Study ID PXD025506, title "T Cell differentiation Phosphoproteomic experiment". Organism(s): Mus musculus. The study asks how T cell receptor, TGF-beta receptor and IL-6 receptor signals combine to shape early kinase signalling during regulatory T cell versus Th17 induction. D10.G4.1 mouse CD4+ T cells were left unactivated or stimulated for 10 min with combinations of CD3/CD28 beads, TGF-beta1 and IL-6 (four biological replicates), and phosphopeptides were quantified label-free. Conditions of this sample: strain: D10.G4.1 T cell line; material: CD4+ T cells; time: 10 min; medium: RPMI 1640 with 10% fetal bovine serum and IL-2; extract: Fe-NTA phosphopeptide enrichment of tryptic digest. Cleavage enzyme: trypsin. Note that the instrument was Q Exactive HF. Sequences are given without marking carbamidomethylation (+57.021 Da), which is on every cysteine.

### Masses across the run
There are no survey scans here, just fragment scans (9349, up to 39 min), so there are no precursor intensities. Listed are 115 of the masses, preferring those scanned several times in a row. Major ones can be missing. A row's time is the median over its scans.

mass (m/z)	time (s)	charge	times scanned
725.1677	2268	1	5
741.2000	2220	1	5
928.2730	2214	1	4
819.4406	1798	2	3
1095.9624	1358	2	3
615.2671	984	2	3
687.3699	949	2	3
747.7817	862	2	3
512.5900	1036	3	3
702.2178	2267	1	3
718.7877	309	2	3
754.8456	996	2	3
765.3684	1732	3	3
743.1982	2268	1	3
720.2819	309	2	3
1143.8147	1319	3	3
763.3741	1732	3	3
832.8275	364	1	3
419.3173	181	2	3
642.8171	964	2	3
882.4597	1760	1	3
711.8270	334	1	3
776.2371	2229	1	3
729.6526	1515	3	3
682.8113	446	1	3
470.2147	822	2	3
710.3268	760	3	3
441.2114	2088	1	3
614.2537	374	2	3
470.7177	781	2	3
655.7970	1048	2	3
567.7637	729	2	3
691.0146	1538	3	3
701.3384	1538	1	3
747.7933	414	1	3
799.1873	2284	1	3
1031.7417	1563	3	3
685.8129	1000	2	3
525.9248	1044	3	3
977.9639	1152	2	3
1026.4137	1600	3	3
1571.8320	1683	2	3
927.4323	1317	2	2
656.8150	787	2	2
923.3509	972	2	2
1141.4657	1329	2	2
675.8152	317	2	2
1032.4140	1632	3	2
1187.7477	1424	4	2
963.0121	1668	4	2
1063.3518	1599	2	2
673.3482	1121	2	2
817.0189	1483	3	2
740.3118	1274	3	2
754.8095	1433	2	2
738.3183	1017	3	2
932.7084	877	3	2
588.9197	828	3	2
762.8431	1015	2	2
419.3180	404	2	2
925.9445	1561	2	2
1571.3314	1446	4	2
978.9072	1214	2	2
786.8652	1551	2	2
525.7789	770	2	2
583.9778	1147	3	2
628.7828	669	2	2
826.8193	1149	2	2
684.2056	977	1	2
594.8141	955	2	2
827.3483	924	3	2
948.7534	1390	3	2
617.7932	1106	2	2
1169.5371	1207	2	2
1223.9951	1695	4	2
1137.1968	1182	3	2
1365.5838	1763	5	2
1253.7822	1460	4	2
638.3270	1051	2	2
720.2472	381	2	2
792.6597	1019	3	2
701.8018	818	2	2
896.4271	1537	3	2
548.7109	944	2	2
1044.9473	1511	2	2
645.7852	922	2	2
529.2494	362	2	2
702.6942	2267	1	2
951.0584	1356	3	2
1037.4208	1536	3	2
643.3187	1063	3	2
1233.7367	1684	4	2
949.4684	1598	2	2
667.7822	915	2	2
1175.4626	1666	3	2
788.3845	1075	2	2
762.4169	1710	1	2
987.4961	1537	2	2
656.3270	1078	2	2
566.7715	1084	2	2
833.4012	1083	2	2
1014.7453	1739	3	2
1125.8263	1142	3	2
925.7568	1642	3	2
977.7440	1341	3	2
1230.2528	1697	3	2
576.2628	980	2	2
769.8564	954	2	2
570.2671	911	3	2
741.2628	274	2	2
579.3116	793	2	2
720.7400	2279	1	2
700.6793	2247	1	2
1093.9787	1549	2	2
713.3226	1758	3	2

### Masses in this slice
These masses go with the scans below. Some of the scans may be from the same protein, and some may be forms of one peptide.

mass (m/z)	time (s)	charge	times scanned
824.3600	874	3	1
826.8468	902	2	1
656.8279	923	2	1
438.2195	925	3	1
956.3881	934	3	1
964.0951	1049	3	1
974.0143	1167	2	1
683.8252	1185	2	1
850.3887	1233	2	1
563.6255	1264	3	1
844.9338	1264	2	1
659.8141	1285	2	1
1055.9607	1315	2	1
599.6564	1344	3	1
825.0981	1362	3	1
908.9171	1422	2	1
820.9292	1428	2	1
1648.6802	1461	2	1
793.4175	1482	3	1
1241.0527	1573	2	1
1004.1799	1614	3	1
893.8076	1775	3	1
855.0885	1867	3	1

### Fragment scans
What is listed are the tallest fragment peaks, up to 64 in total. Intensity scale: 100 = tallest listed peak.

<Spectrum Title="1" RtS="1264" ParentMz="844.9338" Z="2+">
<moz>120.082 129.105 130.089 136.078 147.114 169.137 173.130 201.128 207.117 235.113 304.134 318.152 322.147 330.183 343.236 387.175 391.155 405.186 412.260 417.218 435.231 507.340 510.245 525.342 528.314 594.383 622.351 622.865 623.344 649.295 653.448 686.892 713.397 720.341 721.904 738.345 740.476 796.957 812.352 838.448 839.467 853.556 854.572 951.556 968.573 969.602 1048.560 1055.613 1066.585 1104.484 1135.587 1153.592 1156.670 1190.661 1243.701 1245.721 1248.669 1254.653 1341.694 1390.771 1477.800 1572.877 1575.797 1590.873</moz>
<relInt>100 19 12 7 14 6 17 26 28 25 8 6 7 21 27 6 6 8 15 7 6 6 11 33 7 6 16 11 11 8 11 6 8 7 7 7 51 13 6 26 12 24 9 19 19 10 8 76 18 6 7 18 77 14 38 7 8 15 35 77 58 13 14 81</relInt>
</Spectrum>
Ion assignments:
m/z 120.08: Imm-F
m/z 1156.67: y11-H3PO4+
m/z 1390.77: y13-H3PO4+
m/z 1055.61: y10-H3PO4+
m/z 1477.80: y14-H3PO4+
m/z 740.48: y7-H3PO4+
m/z 1243.70: y12-H3PO4+
m/z 1341.69: y12+
m/z 525.34: y5-H3PO4+
m/z 343.24: y3+
m/z 838.45: y7+
m/z 201.13: b2+
m/z 853.56: y8-H3PO4+
m/z 330.18: b3-H2O+
m/z 129.11: y1-H2O+
m/z 968.57: y9-H3PO4+
m/z 951.56: y8+
m/z 1153.59: y10+
m/z 1066.59: y9+
m/z 173.13: a2+
m/z 622.35: y12-H3PO4++
m/z 412.26: y4-H3PO4+
m/z 1254.65: y11+
m/z 1575.80: y14+
m/z 147.11: y1+
m/z 130.09: y1-NH3+
m/z 653.45: y6-H3PO4+
m/z 510.25: y4+
m/z 1248.67: b12-H3PO4+
m/z 1048.56: y9-H2O+
m/z 738.35: b7+
m/z 1135.59: y10-H2O+
m/z 720.34: b7-H2O+
m/z 528.31: y10-H3PO4++
m/z 417.22: b4-H2O+
m/z 435.23: b4+
Best hit: ISFSTSDISKLS(+79.97)PVK (confidence 0.99)

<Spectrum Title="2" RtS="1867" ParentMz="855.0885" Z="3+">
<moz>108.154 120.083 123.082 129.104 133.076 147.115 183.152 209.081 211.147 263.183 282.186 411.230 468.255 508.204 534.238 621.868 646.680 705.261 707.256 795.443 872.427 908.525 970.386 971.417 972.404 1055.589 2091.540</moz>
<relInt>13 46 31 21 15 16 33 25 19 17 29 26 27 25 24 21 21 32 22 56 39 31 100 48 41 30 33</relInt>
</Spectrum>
Ion assignments:
m/z 795.44: y7+
m/z 120.08: Imm-F
m/z 872.43: b9-H3PO4+
m/z 705.26: b6+
m/z 908.53: y8+
m/z 1055.59: y9+
m/z 282.19: APL internal
m/z 468.26: PLAEG internal
m/z 411.23: PLAE internal
m/z 129.10: y1-H2O+
m/z 147.12: y1+
Best hit: VPS(+79.97)EPDPPAPLAEGAFLAETSFLK (confidence 0.60)

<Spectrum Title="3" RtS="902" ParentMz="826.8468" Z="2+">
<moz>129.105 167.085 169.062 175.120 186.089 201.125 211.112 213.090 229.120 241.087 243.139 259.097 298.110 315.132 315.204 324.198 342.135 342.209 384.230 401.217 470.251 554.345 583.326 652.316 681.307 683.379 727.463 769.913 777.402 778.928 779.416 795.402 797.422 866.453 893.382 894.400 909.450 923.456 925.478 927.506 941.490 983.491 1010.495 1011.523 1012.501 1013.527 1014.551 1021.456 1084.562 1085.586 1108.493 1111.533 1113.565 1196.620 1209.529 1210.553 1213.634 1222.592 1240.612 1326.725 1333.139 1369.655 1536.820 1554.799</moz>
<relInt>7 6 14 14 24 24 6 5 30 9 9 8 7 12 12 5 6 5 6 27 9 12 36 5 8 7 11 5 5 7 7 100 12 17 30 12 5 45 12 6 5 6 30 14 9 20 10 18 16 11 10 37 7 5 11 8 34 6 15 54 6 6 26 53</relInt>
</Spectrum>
Ion assignments:
m/z 795.40: y7-H3PO4+
m/z 923.46: y9-H3PO4+
m/z 583.33: y5-H3PO4+
m/z 893.38: y7+
m/z 1010.50: y10-H3PO4+
m/z 229.12: DL internal
m/z 401.22: y3+
m/z 186.09: b2+
m/z 201.13: DL-CO internal
m/z 175.12: y1+
m/z 169.06: b2-NH3+
m/z 315.13: b3+
m/z 1209.53: y11+
m/z 681.31: y5+
m/z 213.09: PD internal
Best hit: GQEETSGAPDLS(+79.97)PER (confidence 0.99)

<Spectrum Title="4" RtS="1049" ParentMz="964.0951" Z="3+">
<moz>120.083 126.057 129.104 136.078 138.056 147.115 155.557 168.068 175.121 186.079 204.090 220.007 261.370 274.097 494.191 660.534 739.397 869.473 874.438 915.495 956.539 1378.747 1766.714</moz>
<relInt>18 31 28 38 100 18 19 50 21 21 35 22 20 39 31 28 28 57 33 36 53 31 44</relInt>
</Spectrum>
Ion assignments: none
Best hit: no confident match

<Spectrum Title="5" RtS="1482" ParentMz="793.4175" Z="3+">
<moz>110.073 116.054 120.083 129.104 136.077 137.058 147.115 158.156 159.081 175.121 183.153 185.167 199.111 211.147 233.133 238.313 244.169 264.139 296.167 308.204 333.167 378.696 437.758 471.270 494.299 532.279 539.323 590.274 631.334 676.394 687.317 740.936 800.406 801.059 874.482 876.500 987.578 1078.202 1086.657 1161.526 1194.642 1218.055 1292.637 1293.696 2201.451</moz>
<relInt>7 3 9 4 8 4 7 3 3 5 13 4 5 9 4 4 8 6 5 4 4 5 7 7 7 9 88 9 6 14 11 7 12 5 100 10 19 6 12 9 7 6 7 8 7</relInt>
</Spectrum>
Ion assignments:
m/z 874.48: y8+
m/z 539.32: y5+
m/z 987.58: y9+
m/z 676.39: y6+
m/z 183.15: a2+
m/z 1086.66: y10+
m/z 800.41: b7-H3PO4+
m/z 1161.53: b10-H2O+
m/z 211.15: b2+
m/z 1293.70: b12-H3PO4+
m/z 136.08: Imm-Y
m/z 244.17: y2+
m/z 1194.64: b11-H3PO4+
m/z 494.30: y9++
m/z 1292.64: b11+
m/z 471.27: b4+
m/z 740.94: y14++
m/z 147.12: y1+
m/z 110.07: Imm-H
m/z 199.11: PT internal
m/z 296.17: PPT internal
m/z 129.10: y1-H2O+
m/z 308.20: b3+
Best hit: LPPYPYS(+79.97)PPSLVIPTHPPTPK (confidence 0.90)

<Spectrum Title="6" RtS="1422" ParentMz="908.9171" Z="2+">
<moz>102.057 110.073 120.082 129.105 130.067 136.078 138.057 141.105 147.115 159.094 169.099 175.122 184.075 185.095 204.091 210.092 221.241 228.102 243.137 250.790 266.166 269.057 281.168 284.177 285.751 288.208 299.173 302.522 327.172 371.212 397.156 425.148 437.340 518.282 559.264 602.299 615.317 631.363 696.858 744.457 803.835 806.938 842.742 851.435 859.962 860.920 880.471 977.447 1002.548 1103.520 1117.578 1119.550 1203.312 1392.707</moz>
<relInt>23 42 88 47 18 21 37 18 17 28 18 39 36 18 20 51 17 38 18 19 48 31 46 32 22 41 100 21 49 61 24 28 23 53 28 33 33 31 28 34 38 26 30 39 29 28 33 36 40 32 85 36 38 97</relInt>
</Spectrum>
Ion assignments:
m/z 1392.71: y11+
m/z 120.08: Imm-F
m/z 1117.58: y9+
m/z 371.21: y3+
m/z 518.28: y4+
m/z 327.17: b4-H3PO4+
m/z 266.17: y2-H2O+
m/z 129.11: y1-H2O+
m/z 110.07: Imm-H
m/z 1002.55: y8+
m/z 228.10: b3-H3PO4+
m/z 744.46: y6+
m/z 602.30: b6-H3PO4+
m/z 284.18: y2+
m/z 269.06: b2+
m/z 631.36: y5+
m/z 425.15: b4+
m/z 696.86: y11++
m/z 397.16: a4+
m/z 102.06: Imm-E
m/z 147.12: y1+
Best hit: ST(+79.97)GVFQDEELLFSHK (confidence 0.60); else S(+79.97)TGVFQDEELLFSHK (confidence 0.35)

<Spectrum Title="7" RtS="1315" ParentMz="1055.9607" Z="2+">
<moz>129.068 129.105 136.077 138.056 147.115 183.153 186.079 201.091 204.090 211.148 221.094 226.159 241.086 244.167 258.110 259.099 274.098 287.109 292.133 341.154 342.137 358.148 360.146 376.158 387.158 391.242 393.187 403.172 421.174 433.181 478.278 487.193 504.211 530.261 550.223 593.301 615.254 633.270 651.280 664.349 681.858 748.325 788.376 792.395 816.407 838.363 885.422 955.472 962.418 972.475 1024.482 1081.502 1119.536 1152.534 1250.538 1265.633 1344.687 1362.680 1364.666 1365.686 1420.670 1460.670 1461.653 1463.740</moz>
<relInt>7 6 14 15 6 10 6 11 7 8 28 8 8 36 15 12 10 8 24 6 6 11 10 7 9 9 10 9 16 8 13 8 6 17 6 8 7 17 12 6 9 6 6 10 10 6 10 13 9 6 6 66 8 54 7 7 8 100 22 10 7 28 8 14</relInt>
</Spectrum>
Ion assignments:
m/z 1362.68: y14-H3PO4+
m/z 1081.50: y11-H3PO4+
m/z 1152.53: y12-H3PO4+
m/z 244.17: y2+
m/z 221.09: b2+
m/z 1460.67: y14+
m/z 292.13: b3+
m/z 633.27: b6-H2O+
m/z 421.17: b4+
m/z 258.11: GAE internal
m/z 1463.74: y15-H3PO4+
m/z 136.08: Imm-Y
m/z 478.28: y4+
m/z 955.47: y9+
m/z 651.28: b6+
m/z 201.09: AE internal
m/z 792.40: y8+
m/z 360.15: EET internal
m/z 183.15: PL-CO internal
m/z 403.17: b4-H2O+
m/z 391.24: y3+
m/z 681.86: y14-H3PO4++
m/z 387.16: GAEE internal
m/z 226.16: y2-H2O+
m/z 593.30: y5+
m/z 211.15: PL internal
m/z 1250.54: y12+
m/z 1420.67: b15-H3PO4+
m/z 129.07: GA internal
m/z 1265.63: y13-H3PO4+
m/z 342.14: EET-H2O internal
m/z 550.22: b5+
m/z 129.11: y1-H2O+
m/z 147.12: y1+
m/z 1024.48: y10-H3PO4+
m/z 748.33: b7+
m/z 664.35: y6+
Best hit: YGAEETPLAGS(+79.97)YGAADSFPK (confidence 0.99)

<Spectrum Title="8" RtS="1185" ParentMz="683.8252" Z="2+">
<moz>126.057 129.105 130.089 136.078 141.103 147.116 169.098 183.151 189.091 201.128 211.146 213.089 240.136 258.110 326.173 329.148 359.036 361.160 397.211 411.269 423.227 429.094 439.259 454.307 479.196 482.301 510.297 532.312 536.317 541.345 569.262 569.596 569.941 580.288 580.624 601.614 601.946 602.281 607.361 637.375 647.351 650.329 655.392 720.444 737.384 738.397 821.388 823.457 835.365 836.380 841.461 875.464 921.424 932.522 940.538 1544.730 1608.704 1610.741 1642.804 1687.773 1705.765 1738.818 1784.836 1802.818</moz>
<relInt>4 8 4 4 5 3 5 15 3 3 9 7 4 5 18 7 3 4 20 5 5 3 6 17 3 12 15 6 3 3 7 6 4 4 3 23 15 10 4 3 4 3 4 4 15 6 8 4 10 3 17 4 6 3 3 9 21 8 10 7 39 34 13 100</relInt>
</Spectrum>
Ion assignments:
m/z 841.46: y7+
m/z 454.31: y4+
m/z 129.11: y1-H2O+
m/z 329.15: b4-H3PO4+
m/z 258.11: b3-H3PO4+
m/z 823.46: y7-H2O+
m/z 655.39: y6+
m/z 130.09: y1-NH3+
m/z 541.35: y5+
m/z 940.54: y8+
m/z 147.12: y1+
m/z 189.09: b2+
m/z 637.38: y6-H2O+
Best hit: TSS(+79.97)AVWNSPPLK (confidence 0.85)
Looks chimeric with: APLDIPIPDPPPKDDEM(+15.99)ETDKQEK, charge 4, m/z 684.33; its peaks: b2+ 169.10, b4+ 397.21, b5+ 510.30, b7+ 720.44, b9+ 932.52

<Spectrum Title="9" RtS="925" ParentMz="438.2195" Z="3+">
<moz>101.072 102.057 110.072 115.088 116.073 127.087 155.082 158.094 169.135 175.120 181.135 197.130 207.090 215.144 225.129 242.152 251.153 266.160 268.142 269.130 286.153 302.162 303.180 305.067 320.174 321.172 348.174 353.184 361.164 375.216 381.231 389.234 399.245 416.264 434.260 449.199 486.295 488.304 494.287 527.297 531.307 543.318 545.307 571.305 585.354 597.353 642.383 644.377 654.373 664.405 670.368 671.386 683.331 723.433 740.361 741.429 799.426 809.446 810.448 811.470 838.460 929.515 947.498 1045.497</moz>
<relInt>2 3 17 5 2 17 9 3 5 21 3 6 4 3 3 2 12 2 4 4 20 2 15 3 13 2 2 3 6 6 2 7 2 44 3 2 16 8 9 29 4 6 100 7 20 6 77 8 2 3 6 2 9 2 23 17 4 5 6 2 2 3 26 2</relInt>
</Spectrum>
Ion assignments:
m/z 545.31: y4+
m/z 416.26: y3+
m/z 527.30: y4-H2O+
m/z 175.12: y1+
m/z 286.15: y2-NH3+
m/z 127.09: a2+
m/z 110.07: Imm-H
m/z 741.43: y6+
m/z 303.18: y2+
m/z 251.15: IH internal
m/z 155.08: b2+
m/z 644.38: y5+
m/z 571.31: b6-H3PO4+
m/z 197.13: PV internal
m/z 670.37: b7-H3PO4+
m/z 810.45: y7-H3PO4+
m/z 169.14: PV-CO internal
m/z 102.06: Imm-E
m/z 158.09: y1-NH3+
m/z 305.07: HS(+79.97) internal
m/z 242.15: LQ internal
m/z 1045.50: y8+
m/z 101.07: Imm-Q
m/z 449.20: b8++
Best hit: GPIHS(+79.97)PVELQR (confidence 0.99)

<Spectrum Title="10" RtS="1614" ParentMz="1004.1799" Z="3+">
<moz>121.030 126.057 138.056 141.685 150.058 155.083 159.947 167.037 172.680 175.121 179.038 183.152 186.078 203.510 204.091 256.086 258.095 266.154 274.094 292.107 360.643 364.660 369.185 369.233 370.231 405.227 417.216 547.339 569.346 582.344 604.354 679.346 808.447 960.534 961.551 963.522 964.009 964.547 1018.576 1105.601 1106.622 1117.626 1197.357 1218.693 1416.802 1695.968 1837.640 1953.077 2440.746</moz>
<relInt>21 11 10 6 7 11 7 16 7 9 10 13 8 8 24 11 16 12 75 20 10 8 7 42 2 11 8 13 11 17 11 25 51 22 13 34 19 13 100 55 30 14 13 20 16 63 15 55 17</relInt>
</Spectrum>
Ion assignments:
m/z 1018.58: y10+
m/z 1695.97: y17-H3PO4+
m/z 1105.60: y11+
m/z 808.45: y8+
m/z 369.23: y3+
m/z 679.35: b8+
m/z 960.53: b11+
m/z 1218.69: y12+
m/z 582.34: y6+
m/z 1416.80: y14+
m/z 1117.63: y22-H3PO4++
m/z 266.15: PPA internal
m/z 175.12: y1+
Best hit: GAVEGPPAPALPCPIS(+79.97)PTLSPLPEAAAPPR (confidence 0.90)

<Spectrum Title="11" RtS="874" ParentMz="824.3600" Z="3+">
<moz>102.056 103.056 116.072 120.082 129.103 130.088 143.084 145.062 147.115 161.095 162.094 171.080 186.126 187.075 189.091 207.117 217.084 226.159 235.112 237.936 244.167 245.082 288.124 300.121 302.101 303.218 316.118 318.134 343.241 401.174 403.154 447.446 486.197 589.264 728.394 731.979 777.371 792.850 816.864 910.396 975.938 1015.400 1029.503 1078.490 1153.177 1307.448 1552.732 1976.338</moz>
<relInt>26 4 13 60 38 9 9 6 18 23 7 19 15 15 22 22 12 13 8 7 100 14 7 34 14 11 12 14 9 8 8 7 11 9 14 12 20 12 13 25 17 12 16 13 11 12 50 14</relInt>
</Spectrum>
Ion assignments:
m/z 244.17: y2+
m/z 129.10: y1-H2O+
m/z 300.12: b3-H2O+
m/z 102.06: Imm-E
m/z 161.10: a2+
m/z 189.09: b2+
m/z 171.08: b2-H2O+
m/z 147.12: y1+
m/z 975.94: y18-NH3++
m/z 1029.50: y9+
m/z 728.39: y6+
m/z 318.13: b3+
m/z 302.10: DEG internal
m/z 226.16: y2-H2O+
m/z 316.12: EAD internal
m/z 486.20: b5-H2O+
m/z 130.09: y1-NH3+
m/z 343.24: y3+
m/z 403.15: SEAD internal
m/z 401.17: DEGV internal
m/z 288.12: SEA internal
Best hit: TSEADEGVVGKS(+79.97)SDGEDEQQVPK (confidence 0.45); else TSEADEGVVGKSS(+79.97)DGEDEQQVPK (confidence 0.40)

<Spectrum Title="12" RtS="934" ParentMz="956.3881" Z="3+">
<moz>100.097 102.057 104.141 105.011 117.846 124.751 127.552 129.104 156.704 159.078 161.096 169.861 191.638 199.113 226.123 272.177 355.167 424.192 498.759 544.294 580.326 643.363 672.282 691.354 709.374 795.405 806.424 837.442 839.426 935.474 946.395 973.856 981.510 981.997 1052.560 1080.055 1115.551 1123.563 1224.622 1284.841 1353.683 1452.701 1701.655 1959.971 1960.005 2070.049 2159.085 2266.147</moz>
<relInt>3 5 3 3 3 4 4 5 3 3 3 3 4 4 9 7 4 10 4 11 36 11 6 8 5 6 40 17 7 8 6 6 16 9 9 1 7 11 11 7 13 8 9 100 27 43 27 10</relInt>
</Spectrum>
Ion assignments:
m/z 806.42: y8+
m/z 580.33: y6+
m/z 691.35: y7-H2O+
m/z 935.47: y9+
m/z 272.18: y2+
m/z 709.37: y7+
m/z 102.06: Imm-E
m/z 159.08: b2+
Best hit: SAEPTREPGAEAES(+79.97)GSES(+79.97)EPEPGPGPR (confidence 0.10); else SAEPT(+79.97)REPGAEAESGSES(+79.97)EPEPGPGPR (confidence 0.10); else SAEPTREPGAEAESGS(+79.97)ES(+79.97)EPEPGPGPR (confidence 0.10); else SAEPTREPGAEAES(+79.97)GS(+79.97)ESEPEPGPGPR (confidence 0.05)

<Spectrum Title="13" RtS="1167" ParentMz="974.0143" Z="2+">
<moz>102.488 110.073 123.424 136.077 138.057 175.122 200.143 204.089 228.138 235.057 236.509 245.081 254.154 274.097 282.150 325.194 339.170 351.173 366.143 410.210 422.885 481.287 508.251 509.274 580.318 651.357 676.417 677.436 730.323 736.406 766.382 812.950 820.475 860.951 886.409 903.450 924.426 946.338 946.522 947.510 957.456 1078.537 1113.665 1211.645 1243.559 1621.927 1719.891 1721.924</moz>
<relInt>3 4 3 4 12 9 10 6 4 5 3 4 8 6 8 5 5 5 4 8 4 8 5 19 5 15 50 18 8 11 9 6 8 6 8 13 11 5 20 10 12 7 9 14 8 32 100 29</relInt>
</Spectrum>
Ion assignments:
m/z 1719.89: y17+
m/z 676.42: y6+
m/z 1621.93: y17-H3PO4+
m/z 509.27: b5+
m/z 736.41: b8+
m/z 200.14: a2+
m/z 339.17: PPSG internal
m/z 508.25: y9++
m/z 110.07: Imm-H
m/z 228.14: b2+
Best hit: NLPPSGAVPVTGT(+79.97)PPHVVK (confidence 0.70); else NLPPSGAVPVT(+79.97)GTPPHVVK (confidence 0.20)

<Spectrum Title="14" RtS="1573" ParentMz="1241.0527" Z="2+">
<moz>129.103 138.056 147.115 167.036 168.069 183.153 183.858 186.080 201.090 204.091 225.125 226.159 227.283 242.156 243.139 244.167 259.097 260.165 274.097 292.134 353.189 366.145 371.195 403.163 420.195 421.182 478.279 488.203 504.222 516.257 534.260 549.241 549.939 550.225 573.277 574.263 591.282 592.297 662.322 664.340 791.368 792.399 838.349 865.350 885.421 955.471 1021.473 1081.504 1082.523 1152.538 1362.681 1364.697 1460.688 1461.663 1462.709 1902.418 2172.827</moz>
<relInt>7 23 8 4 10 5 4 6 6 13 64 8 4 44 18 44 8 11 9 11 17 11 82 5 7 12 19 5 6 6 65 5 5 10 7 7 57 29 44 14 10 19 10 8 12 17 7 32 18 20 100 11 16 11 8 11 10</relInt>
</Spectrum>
Compared with scan 7, the neutral mass is about 370.18 Da heavier. Shared peaks include scan 7's y1+, y2+, y4+, y6+, y8+, y9+ and y14+. Moved by the same mass: scan 7's b2+ to 591.28 (b5+ here), b3+ to 662.32 (b6+ here), b4+ to 791.37 (b7+ here), b6+ to 1021.47 (b9+ here).
Ion assignments:
m/z 1362.68: y14-H3PO4+
m/z 371.20: b3+
m/z 534.26: b4+
m/z 225.13: b2-H2O+
m/z 591.28: b5+
m/z 244.17: y2+
m/z 662.32: b6+
m/z 1081.50: y11-H3PO4+
m/z 1152.54: y12-H3PO4+
m/z 792.40: y8+
m/z 478.28: y4+
m/z 243.14: b2+
m/z 955.47: y9+
m/z 353.19: b3-H2O+
m/z 1460.69: y14+
m/z 664.34: y6+
m/z 292.13: QY internal
m/z 791.37: b7+
m/z 226.16: y2-H2O+
m/z 259.10: EE internal
m/z 147.12: y1+
m/z 129.10: y1-H2O+
m/z 573.28: b5-H2O+
m/z 574.26: b5-NH3+
m/z 1021.47: b9+
m/z 420.20: QYGA internal
m/z 516.26: b4-H2O+
m/z 201.09: AE internal
Best hit: (+42.01)-SLQYGAEETPLAGS(+79.97)YGAADSFPK (confidence 0.99)

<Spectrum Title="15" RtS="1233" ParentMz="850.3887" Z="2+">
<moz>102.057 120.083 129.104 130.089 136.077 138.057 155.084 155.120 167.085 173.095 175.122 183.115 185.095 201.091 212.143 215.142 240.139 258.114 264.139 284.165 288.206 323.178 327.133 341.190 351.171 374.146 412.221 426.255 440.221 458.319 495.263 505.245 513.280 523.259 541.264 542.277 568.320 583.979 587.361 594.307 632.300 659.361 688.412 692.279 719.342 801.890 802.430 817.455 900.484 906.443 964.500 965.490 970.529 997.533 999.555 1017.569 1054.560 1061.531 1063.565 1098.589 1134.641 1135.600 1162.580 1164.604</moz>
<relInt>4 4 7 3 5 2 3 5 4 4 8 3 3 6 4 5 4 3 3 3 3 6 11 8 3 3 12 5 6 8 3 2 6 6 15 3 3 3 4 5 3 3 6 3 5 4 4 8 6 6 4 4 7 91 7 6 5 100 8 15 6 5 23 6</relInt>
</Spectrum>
Ion assignments:
m/z 1061.53: y9+
m/z 1162.58: y10+
m/z 541.26: b6-H3PO4+
m/z 1098.59: y10-CH4SO+
m/z 327.13: b4-H3PO4+
m/z 817.46: y7+
m/z 458.32: y4+
m/z 175.12: y1+
m/z 201.09: b2+
m/z 688.41: y6+
m/z 440.22: b5-H3PO4+
m/z 173.10: a2+
m/z 964.50: y8+
m/z 102.06: Imm-E
m/z 587.36: y5+
m/z 288.21: y2+
m/z 374.15: PM(+15.99)E internal
m/z 258.11: b3+
Best hit: AEGS(+79.97)ITPM(+15.99)ETEGLLR (confidence 0.98)

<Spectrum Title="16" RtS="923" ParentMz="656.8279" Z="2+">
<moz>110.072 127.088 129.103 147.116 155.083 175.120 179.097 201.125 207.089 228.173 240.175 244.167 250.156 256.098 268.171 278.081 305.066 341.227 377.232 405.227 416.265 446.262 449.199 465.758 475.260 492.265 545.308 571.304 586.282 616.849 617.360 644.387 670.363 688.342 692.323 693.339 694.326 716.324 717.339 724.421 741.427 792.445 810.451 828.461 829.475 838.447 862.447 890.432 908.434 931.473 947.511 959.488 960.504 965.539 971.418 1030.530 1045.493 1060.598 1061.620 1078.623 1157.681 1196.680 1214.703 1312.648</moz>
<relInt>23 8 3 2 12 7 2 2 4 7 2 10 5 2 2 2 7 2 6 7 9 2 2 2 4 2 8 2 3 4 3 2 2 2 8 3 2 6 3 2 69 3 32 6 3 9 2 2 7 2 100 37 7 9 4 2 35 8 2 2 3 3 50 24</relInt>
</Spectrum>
Same neutral mass as scan 9, in a different charge state and at about the same time. Recurring here: that scan's b2+, b8++, y1+, y3+, y4+, y6+ and y8+.
Ion assignments:
m/z 947.51: y8-H3PO4+
m/z 741.43: y6+
m/z 1045.49: y8+
m/z 810.45: y7-H3PO4+
m/z 1312.65: precursor+
m/z 110.07: Imm-H
m/z 155.08: b2+
m/z 416.27: y3+
m/z 127.09: a2+
m/z 1060.60: y9-H3PO4+
m/z 545.31: y4+
m/z 908.43: y7+
m/z 405.23: b4+
m/z 305.07: HS(+79.97) internal
m/z 175.12: y1+
m/z 377.23: a4+
m/z 250.16: b3-H2O+
m/z 449.20: b8++
m/z 268.17: b3+
m/z 240.18: a3+
m/z 571.30: b6-H3PO4+
Best hit: GPIHS(+79.97)PVELQR (confidence 0.99)

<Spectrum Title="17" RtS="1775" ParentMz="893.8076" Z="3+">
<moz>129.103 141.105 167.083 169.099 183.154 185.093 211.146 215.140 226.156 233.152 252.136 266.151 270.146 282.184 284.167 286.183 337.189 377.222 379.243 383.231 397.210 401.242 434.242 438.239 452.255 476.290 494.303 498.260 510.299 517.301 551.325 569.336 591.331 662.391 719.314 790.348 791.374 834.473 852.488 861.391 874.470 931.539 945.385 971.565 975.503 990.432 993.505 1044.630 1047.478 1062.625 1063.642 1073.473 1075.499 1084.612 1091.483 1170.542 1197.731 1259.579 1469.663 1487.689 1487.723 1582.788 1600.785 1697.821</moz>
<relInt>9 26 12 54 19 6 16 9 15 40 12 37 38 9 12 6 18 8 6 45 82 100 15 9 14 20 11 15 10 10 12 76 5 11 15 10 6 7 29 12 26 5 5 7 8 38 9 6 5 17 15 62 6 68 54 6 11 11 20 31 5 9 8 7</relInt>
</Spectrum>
Ion assignments: none
Best hit: unassigned

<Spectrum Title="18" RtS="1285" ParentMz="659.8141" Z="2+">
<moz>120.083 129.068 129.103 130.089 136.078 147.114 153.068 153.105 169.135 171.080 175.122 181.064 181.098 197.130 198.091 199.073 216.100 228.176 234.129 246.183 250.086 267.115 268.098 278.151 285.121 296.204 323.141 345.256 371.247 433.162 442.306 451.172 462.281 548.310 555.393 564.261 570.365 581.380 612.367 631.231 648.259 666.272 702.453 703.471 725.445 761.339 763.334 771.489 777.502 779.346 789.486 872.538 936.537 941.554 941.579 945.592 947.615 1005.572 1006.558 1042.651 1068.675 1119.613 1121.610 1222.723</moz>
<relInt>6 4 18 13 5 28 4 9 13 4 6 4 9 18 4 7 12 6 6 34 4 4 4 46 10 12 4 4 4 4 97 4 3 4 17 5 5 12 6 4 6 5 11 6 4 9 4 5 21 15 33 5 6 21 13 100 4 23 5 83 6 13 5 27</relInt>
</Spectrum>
Ion assignments:
m/z 442.31: y4+
m/z 246.18: y2+
m/z 789.49: y7+
m/z 147.11: y1+
m/z 129.10: y1-H2O+
m/z 555.39: y5+
m/z 779.35: b7-H3PO4+
m/z 1119.61: y10-H3PO4+
m/z 130.09: y1-NH3+
m/z 216.10: b2+
m/z 702.45: y6+
m/z 285.12: b3-H3PO4+
m/z 199.07: b2-NH3+
m/z 120.08: Imm-F
m/z 936.54: y8+
m/z 771.49: y7-H2O+
m/z 666.27: b6-H3PO4+
m/z 345.26: y3+
m/z 198.09: b2-H2O+
Best hit: TNS(+79.97)M(+15.99)SFLPVVK (confidence 0.98)

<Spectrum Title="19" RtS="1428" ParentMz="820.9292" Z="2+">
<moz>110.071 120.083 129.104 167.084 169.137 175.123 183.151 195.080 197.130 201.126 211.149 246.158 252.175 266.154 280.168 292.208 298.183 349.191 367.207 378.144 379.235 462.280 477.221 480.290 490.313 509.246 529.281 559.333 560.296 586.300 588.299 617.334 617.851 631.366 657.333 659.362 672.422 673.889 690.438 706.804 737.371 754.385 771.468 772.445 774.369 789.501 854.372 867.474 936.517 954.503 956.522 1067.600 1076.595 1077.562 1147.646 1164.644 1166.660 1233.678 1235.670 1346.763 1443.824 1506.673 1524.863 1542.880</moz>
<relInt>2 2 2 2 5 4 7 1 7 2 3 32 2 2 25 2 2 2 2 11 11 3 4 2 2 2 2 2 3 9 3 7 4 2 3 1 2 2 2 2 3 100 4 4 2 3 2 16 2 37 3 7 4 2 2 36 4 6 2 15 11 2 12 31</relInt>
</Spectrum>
Ion assignments:
m/z 754.39: y8+
m/z 954.50: y10+
m/z 1164.64: y12+
m/z 246.16: y2+
m/z 867.47: y9+
m/z 1346.76: y14-H3PO4+
m/z 378.14: PLS(+79.97) internal
m/z 379.24: b4-H3PO4+
m/z 1443.82: y15-H3PO4+
m/z 586.30: y6+
m/z 617.33: y13-H3PO4++
m/z 1067.60: y11+
m/z 197.13: b2+
m/z 1233.68: y13-H3PO4+
m/z 169.14: a2+
m/z 175.12: y1+
m/z 477.22: b4+
m/z 789.50: b8-H3PO4+
m/z 657.33: y7+
m/z 737.37: y8-NH3+
m/z 529.28: y5+
m/z 292.21: b3-H2O+
m/z 673.89: y14-H3PO4++
m/z 201.13: LS internal
m/z 774.37: b7+
Best hit: VPLS(+79.97)PLSLPAGPADAR (confidence 0.99)

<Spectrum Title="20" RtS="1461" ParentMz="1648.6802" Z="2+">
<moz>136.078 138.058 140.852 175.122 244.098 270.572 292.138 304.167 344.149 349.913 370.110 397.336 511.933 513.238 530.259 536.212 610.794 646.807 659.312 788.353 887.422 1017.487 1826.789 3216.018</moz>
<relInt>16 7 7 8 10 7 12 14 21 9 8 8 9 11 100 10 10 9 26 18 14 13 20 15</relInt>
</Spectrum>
Ion assignments:
m/z 530.26: y4+
m/z 659.31: y5+
m/z 344.15: DEV internal
m/z 1826.79: y15-H3PO4+
m/z 788.35: y6+
m/z 136.08: Imm-Y
m/z 304.17: y2+
m/z 887.42: y7+
m/z 292.14: b2+
m/z 513.24: y4-NH3+
m/z 244.10: QD internal
m/z 536.21: b4+
m/z 175.12: y1+
Best hit: YQDEVFGGFVTEPQEES(+79.97)EEEVEEPEER (confidence 0.90)

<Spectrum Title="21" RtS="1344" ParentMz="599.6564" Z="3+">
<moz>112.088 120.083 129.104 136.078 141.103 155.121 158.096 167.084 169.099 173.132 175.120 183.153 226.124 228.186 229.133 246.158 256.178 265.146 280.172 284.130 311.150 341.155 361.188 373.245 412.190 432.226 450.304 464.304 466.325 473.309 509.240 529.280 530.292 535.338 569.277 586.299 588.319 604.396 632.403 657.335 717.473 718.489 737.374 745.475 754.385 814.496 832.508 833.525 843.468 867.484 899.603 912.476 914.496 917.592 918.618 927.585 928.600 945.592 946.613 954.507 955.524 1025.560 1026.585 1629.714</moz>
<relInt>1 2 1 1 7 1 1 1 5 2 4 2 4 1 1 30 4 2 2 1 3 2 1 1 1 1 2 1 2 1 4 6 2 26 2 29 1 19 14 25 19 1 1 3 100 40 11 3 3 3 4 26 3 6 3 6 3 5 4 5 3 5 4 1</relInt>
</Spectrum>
Relative to scan 19, the neutral mass is about 156.10 Da heavier. The peaks in common include scan 19's y1+, y2+, y5+, y6+, y7+, y8+, y9+ and y10+.
Ion assignments:
m/z 754.39: y8+
m/z 246.16: y2+
m/z 586.30: y6+
m/z 535.34: b5-H3PO4+
m/z 912.48: b8-H2O+
m/z 657.34: y7+
m/z 632.40: b6-H3PO4+
m/z 832.51: b8-H3PO4+
m/z 141.10: PA-CO internal
m/z 529.28: y5+
m/z 169.10: PA internal
m/z 945.59: b9-H3PO4+
m/z 1025.56: b9-H2O+
m/z 954.51: y10+
m/z 509.24: PAGPAD internal
m/z 256.18: b2+
m/z 175.12: y1+
m/z 867.48: y9+
m/z 745.48: b7-H3PO4+
m/z 843.47: b7+
m/z 466.33: b4+
m/z 569.28: y6-NH3+
m/z 265.15: y5++
m/z 737.37: y8-NH3+
m/z 158.10: y1-NH3+
m/z 228.19: a2+
m/z 361.19: y3+
m/z 432.23: y4+
m/z 112.09: Imm-R-NH3
m/z 229.13: y2-NH3+
m/z 473.31: b9-H3PO4++
m/z 373.25: b7-H3PO4++
Best hit: RVPLS(+79.97)PLSLPAGPADAR (confidence 0.99)

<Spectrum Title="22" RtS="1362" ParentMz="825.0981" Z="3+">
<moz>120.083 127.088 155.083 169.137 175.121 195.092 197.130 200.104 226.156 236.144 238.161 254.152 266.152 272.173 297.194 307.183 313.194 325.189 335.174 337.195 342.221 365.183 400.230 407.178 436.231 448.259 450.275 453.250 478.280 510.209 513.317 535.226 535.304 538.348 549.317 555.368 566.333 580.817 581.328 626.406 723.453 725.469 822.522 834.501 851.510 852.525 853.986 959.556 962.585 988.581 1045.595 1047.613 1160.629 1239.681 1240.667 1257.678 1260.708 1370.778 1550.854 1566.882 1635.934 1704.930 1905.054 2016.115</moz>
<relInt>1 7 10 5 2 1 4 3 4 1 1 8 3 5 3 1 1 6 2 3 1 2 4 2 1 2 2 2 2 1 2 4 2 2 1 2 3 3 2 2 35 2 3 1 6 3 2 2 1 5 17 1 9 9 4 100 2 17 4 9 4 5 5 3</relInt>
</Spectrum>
Ion assignments:
m/z 1257.68: y11+
m/z 723.45: y6+
m/z 1045.60: y9+
m/z 1370.78: y12+
m/z 155.08: b2+
m/z 1160.63: y10+
m/z 1566.88: y14+
m/z 254.15: b3+
m/z 127.09: a2+
m/z 325.19: b4+
m/z 851.51: y7+
m/z 272.17: y2+
m/z 988.58: y8+
m/z 1635.93: y15-H2O+
m/z 400.23: y3+
m/z 1240.67: y11-NH3+
m/z 226.16: a3+
m/z 535.23: PN(+0.98)GHQ internal
m/z 197.13: PV internal
m/z 297.19: a4+
m/z 200.10: AQ internal
m/z 566.33: b6+
m/z 580.82: y10++
m/z 453.25: b5+
m/z 626.41: y5+
m/z 513.32: y4+
m/z 175.12: y1+
m/z 236.14: b3-H2O+
m/z 307.18: b4-H2O+
m/z 834.50: y7-NH3+
Best hit: GPVAQLSS(+79.97)SPVLPN(+0.98)GHQPLLQPR (confidence 0.90)

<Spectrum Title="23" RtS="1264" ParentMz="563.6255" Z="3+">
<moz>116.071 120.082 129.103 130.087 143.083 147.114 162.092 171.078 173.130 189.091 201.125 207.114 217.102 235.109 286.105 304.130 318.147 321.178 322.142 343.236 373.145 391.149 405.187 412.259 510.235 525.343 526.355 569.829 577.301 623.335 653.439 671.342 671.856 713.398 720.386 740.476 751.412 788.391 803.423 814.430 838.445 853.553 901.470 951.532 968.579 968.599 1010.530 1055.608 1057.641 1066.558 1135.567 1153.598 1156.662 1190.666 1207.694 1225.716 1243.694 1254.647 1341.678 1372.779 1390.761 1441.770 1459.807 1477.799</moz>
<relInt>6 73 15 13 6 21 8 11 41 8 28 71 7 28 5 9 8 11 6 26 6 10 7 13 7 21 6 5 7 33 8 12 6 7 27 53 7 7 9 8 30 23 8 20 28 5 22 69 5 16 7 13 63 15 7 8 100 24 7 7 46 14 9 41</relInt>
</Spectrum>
The same neutral mass as scan 1, at another charge and at about the same time. The peaks in common include that scan's b2+, y1+, y3+, y4+, y7+, y10+, y11+ and y12+.
Ion assignments:
m/z 1243.69: y12-H3PO4+
m/z 120.08: Imm-F
m/z 207.11: SF-CO internal
m/z 1055.61: y10-H3PO4+
m/z 1156.66: y11-H3PO4+
m/z 740.48: y7-H3PO4+
m/z 1390.76: y13-H3PO4+
m/z 1477.80: y14-H3PO4+
m/z 173.13: a2+
m/z 838.45: y7+
m/z 235.11: SF internal
m/z 968.58: y9-H3PO4+
m/z 201.13: b2+
m/z 343.24: y3+
m/z 1254.65: y11+
m/z 853.55: y8-H3PO4+
m/z 147.11: y1+
m/z 525.34: y5-H3PO4+
m/z 951.53: y8+
m/z 1066.56: b10+
m/z 129.10: y1-H2O+
m/z 1153.60: y10+
m/z 412.26: y4-H3PO4+
m/z 130.09: y1-NH3+
m/z 671.34: y12++
m/z 391.15: STSD internal
m/z 304.13: SFS-H2O internal
m/z 653.44: y6-H3PO4+
m/z 788.39: y14++
m/z 510.24: y4+
m/z 577.30: y10++
m/z 751.41: y6+
m/z 1341.68: y12+
m/z 322.14: SFS internal
Best hit: ISFSTSDISKLS(+79.97)PVK (confidence 0.99)

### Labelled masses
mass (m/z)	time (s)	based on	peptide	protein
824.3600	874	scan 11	TSEADEGVVGKS(+79.97)SDGEDEQQVPK (site uncertain)	Nfil3
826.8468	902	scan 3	GQEETSGAPDLS(+79.97)PER	Apobr
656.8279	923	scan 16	GPIHS(+79.97)PVELQR	Nfil3
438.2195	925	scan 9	GPIHS(+79.97)PVELQR	Nfil3
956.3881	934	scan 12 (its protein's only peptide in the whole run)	SAEPTREPGAEAES(+79.97)GSES(+79.97)EPEPGPGPR (only a guess)	Unc119, if the peptide is right (rests on one peptide)
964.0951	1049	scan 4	unknown	-
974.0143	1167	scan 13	NLPPSGAVPVTGT(+79.97)PPHVVK (site uncertain)	G3bp1
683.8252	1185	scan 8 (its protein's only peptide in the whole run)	TSS(+79.97)AVWNSPPLK	Incenp (rests on one peptide)
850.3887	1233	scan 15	AEGS(+79.97)ITPM(+15.99)ETEGLLR	Apobr
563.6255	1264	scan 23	ISFSTSDISKLS(+79.97)PVK	Myo9b
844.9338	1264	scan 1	ISFSTSDISKLS(+79.97)PVK	Myo9b
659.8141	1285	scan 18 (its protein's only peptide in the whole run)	TNS(+79.97)M(+15.99)SFLPVVK	Syne2 (rests on one peptide)
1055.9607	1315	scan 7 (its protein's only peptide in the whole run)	YGAEETPLAGS(+79.97)YGAADSFPK	Rragc (rests on one peptide)
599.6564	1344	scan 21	RVPLS(+79.97)PLSLPAGPADAR	Crtc2
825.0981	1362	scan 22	GPVAQLSS(+79.97)SPVLPN(+0.98)GHQPLLQPR	Washc2
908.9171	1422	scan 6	ST(+79.97)GVFQDEELLFSHK (site uncertain)	Washc2
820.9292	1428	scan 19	VPLS(+79.97)PLSLPAGPADAR	Crtc2
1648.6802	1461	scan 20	YQDEVFGGFVTEPQEES(+79.97)EEEVEEPEER	G3bp1
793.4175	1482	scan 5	LPPYPYS(+79.97)PPSLVIPTHPPTPK	Crtc2
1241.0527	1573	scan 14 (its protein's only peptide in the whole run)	(+42.01)-SLQYGAEETPLAGS(+79.97)YGAADSFPK	Rragc (rests on one peptide)
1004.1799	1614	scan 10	GAVEGPPAPALPCPIS(+79.97)PTLSPLPEAAAPPR	Myo9b
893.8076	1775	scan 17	unknown	-
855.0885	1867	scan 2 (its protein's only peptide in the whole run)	VPS(+79.97)EPDPPAPLAEGAFLAETSFLK (uncertain)	Znf687, if the peptide is right (rests on one peptide)

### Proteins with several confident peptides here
- Scans 1, 10 and 23: 2 peptides of Unconventional myosin-IXb (Myo9b, Q9QY06). These scans cover residues 1324-1338 and 1973-2002 of its 2114 residues.
- Scans 3 and 15: 2 peptides of Apolipoprotein B receptor (Apobr, Q8VBT6). These scans cover residues 473-487 and 746-760 of its 942 residues.
- Scans 5, 19 and 21: 3 peptides of CREB-regulated transcription coactivator 2 (Crtc2, Q3U182). These scans cover residues 430-446 and 484-504 of its 692 residues.
- Scans 6 and 22: 2 peptides of WASH complex subunit 2 (Washc2, Q6PGL7). These scans cover residues 832-846 and 1059-1081 of its 1334 residues.
- Scans 7 and 14: 2 peptides of Ras-related GTP-binding protein C (Rragc, Q99K70). These scans cover residues 2-24 of its 398 residues.
- Scans 9, 11 and 16: 2 peptides of Nuclear factor interleukin-3-regulated protein (Nfil3, O08750). These scans cover residues 274-307 of its 462 residues.
- Scans 13 and 20: 2 peptides of Ras GTPase-activating protein-binding protein 1 (G3bp1, P97855). These scans cover residues 133-159 and 256-274 of its 465 residues.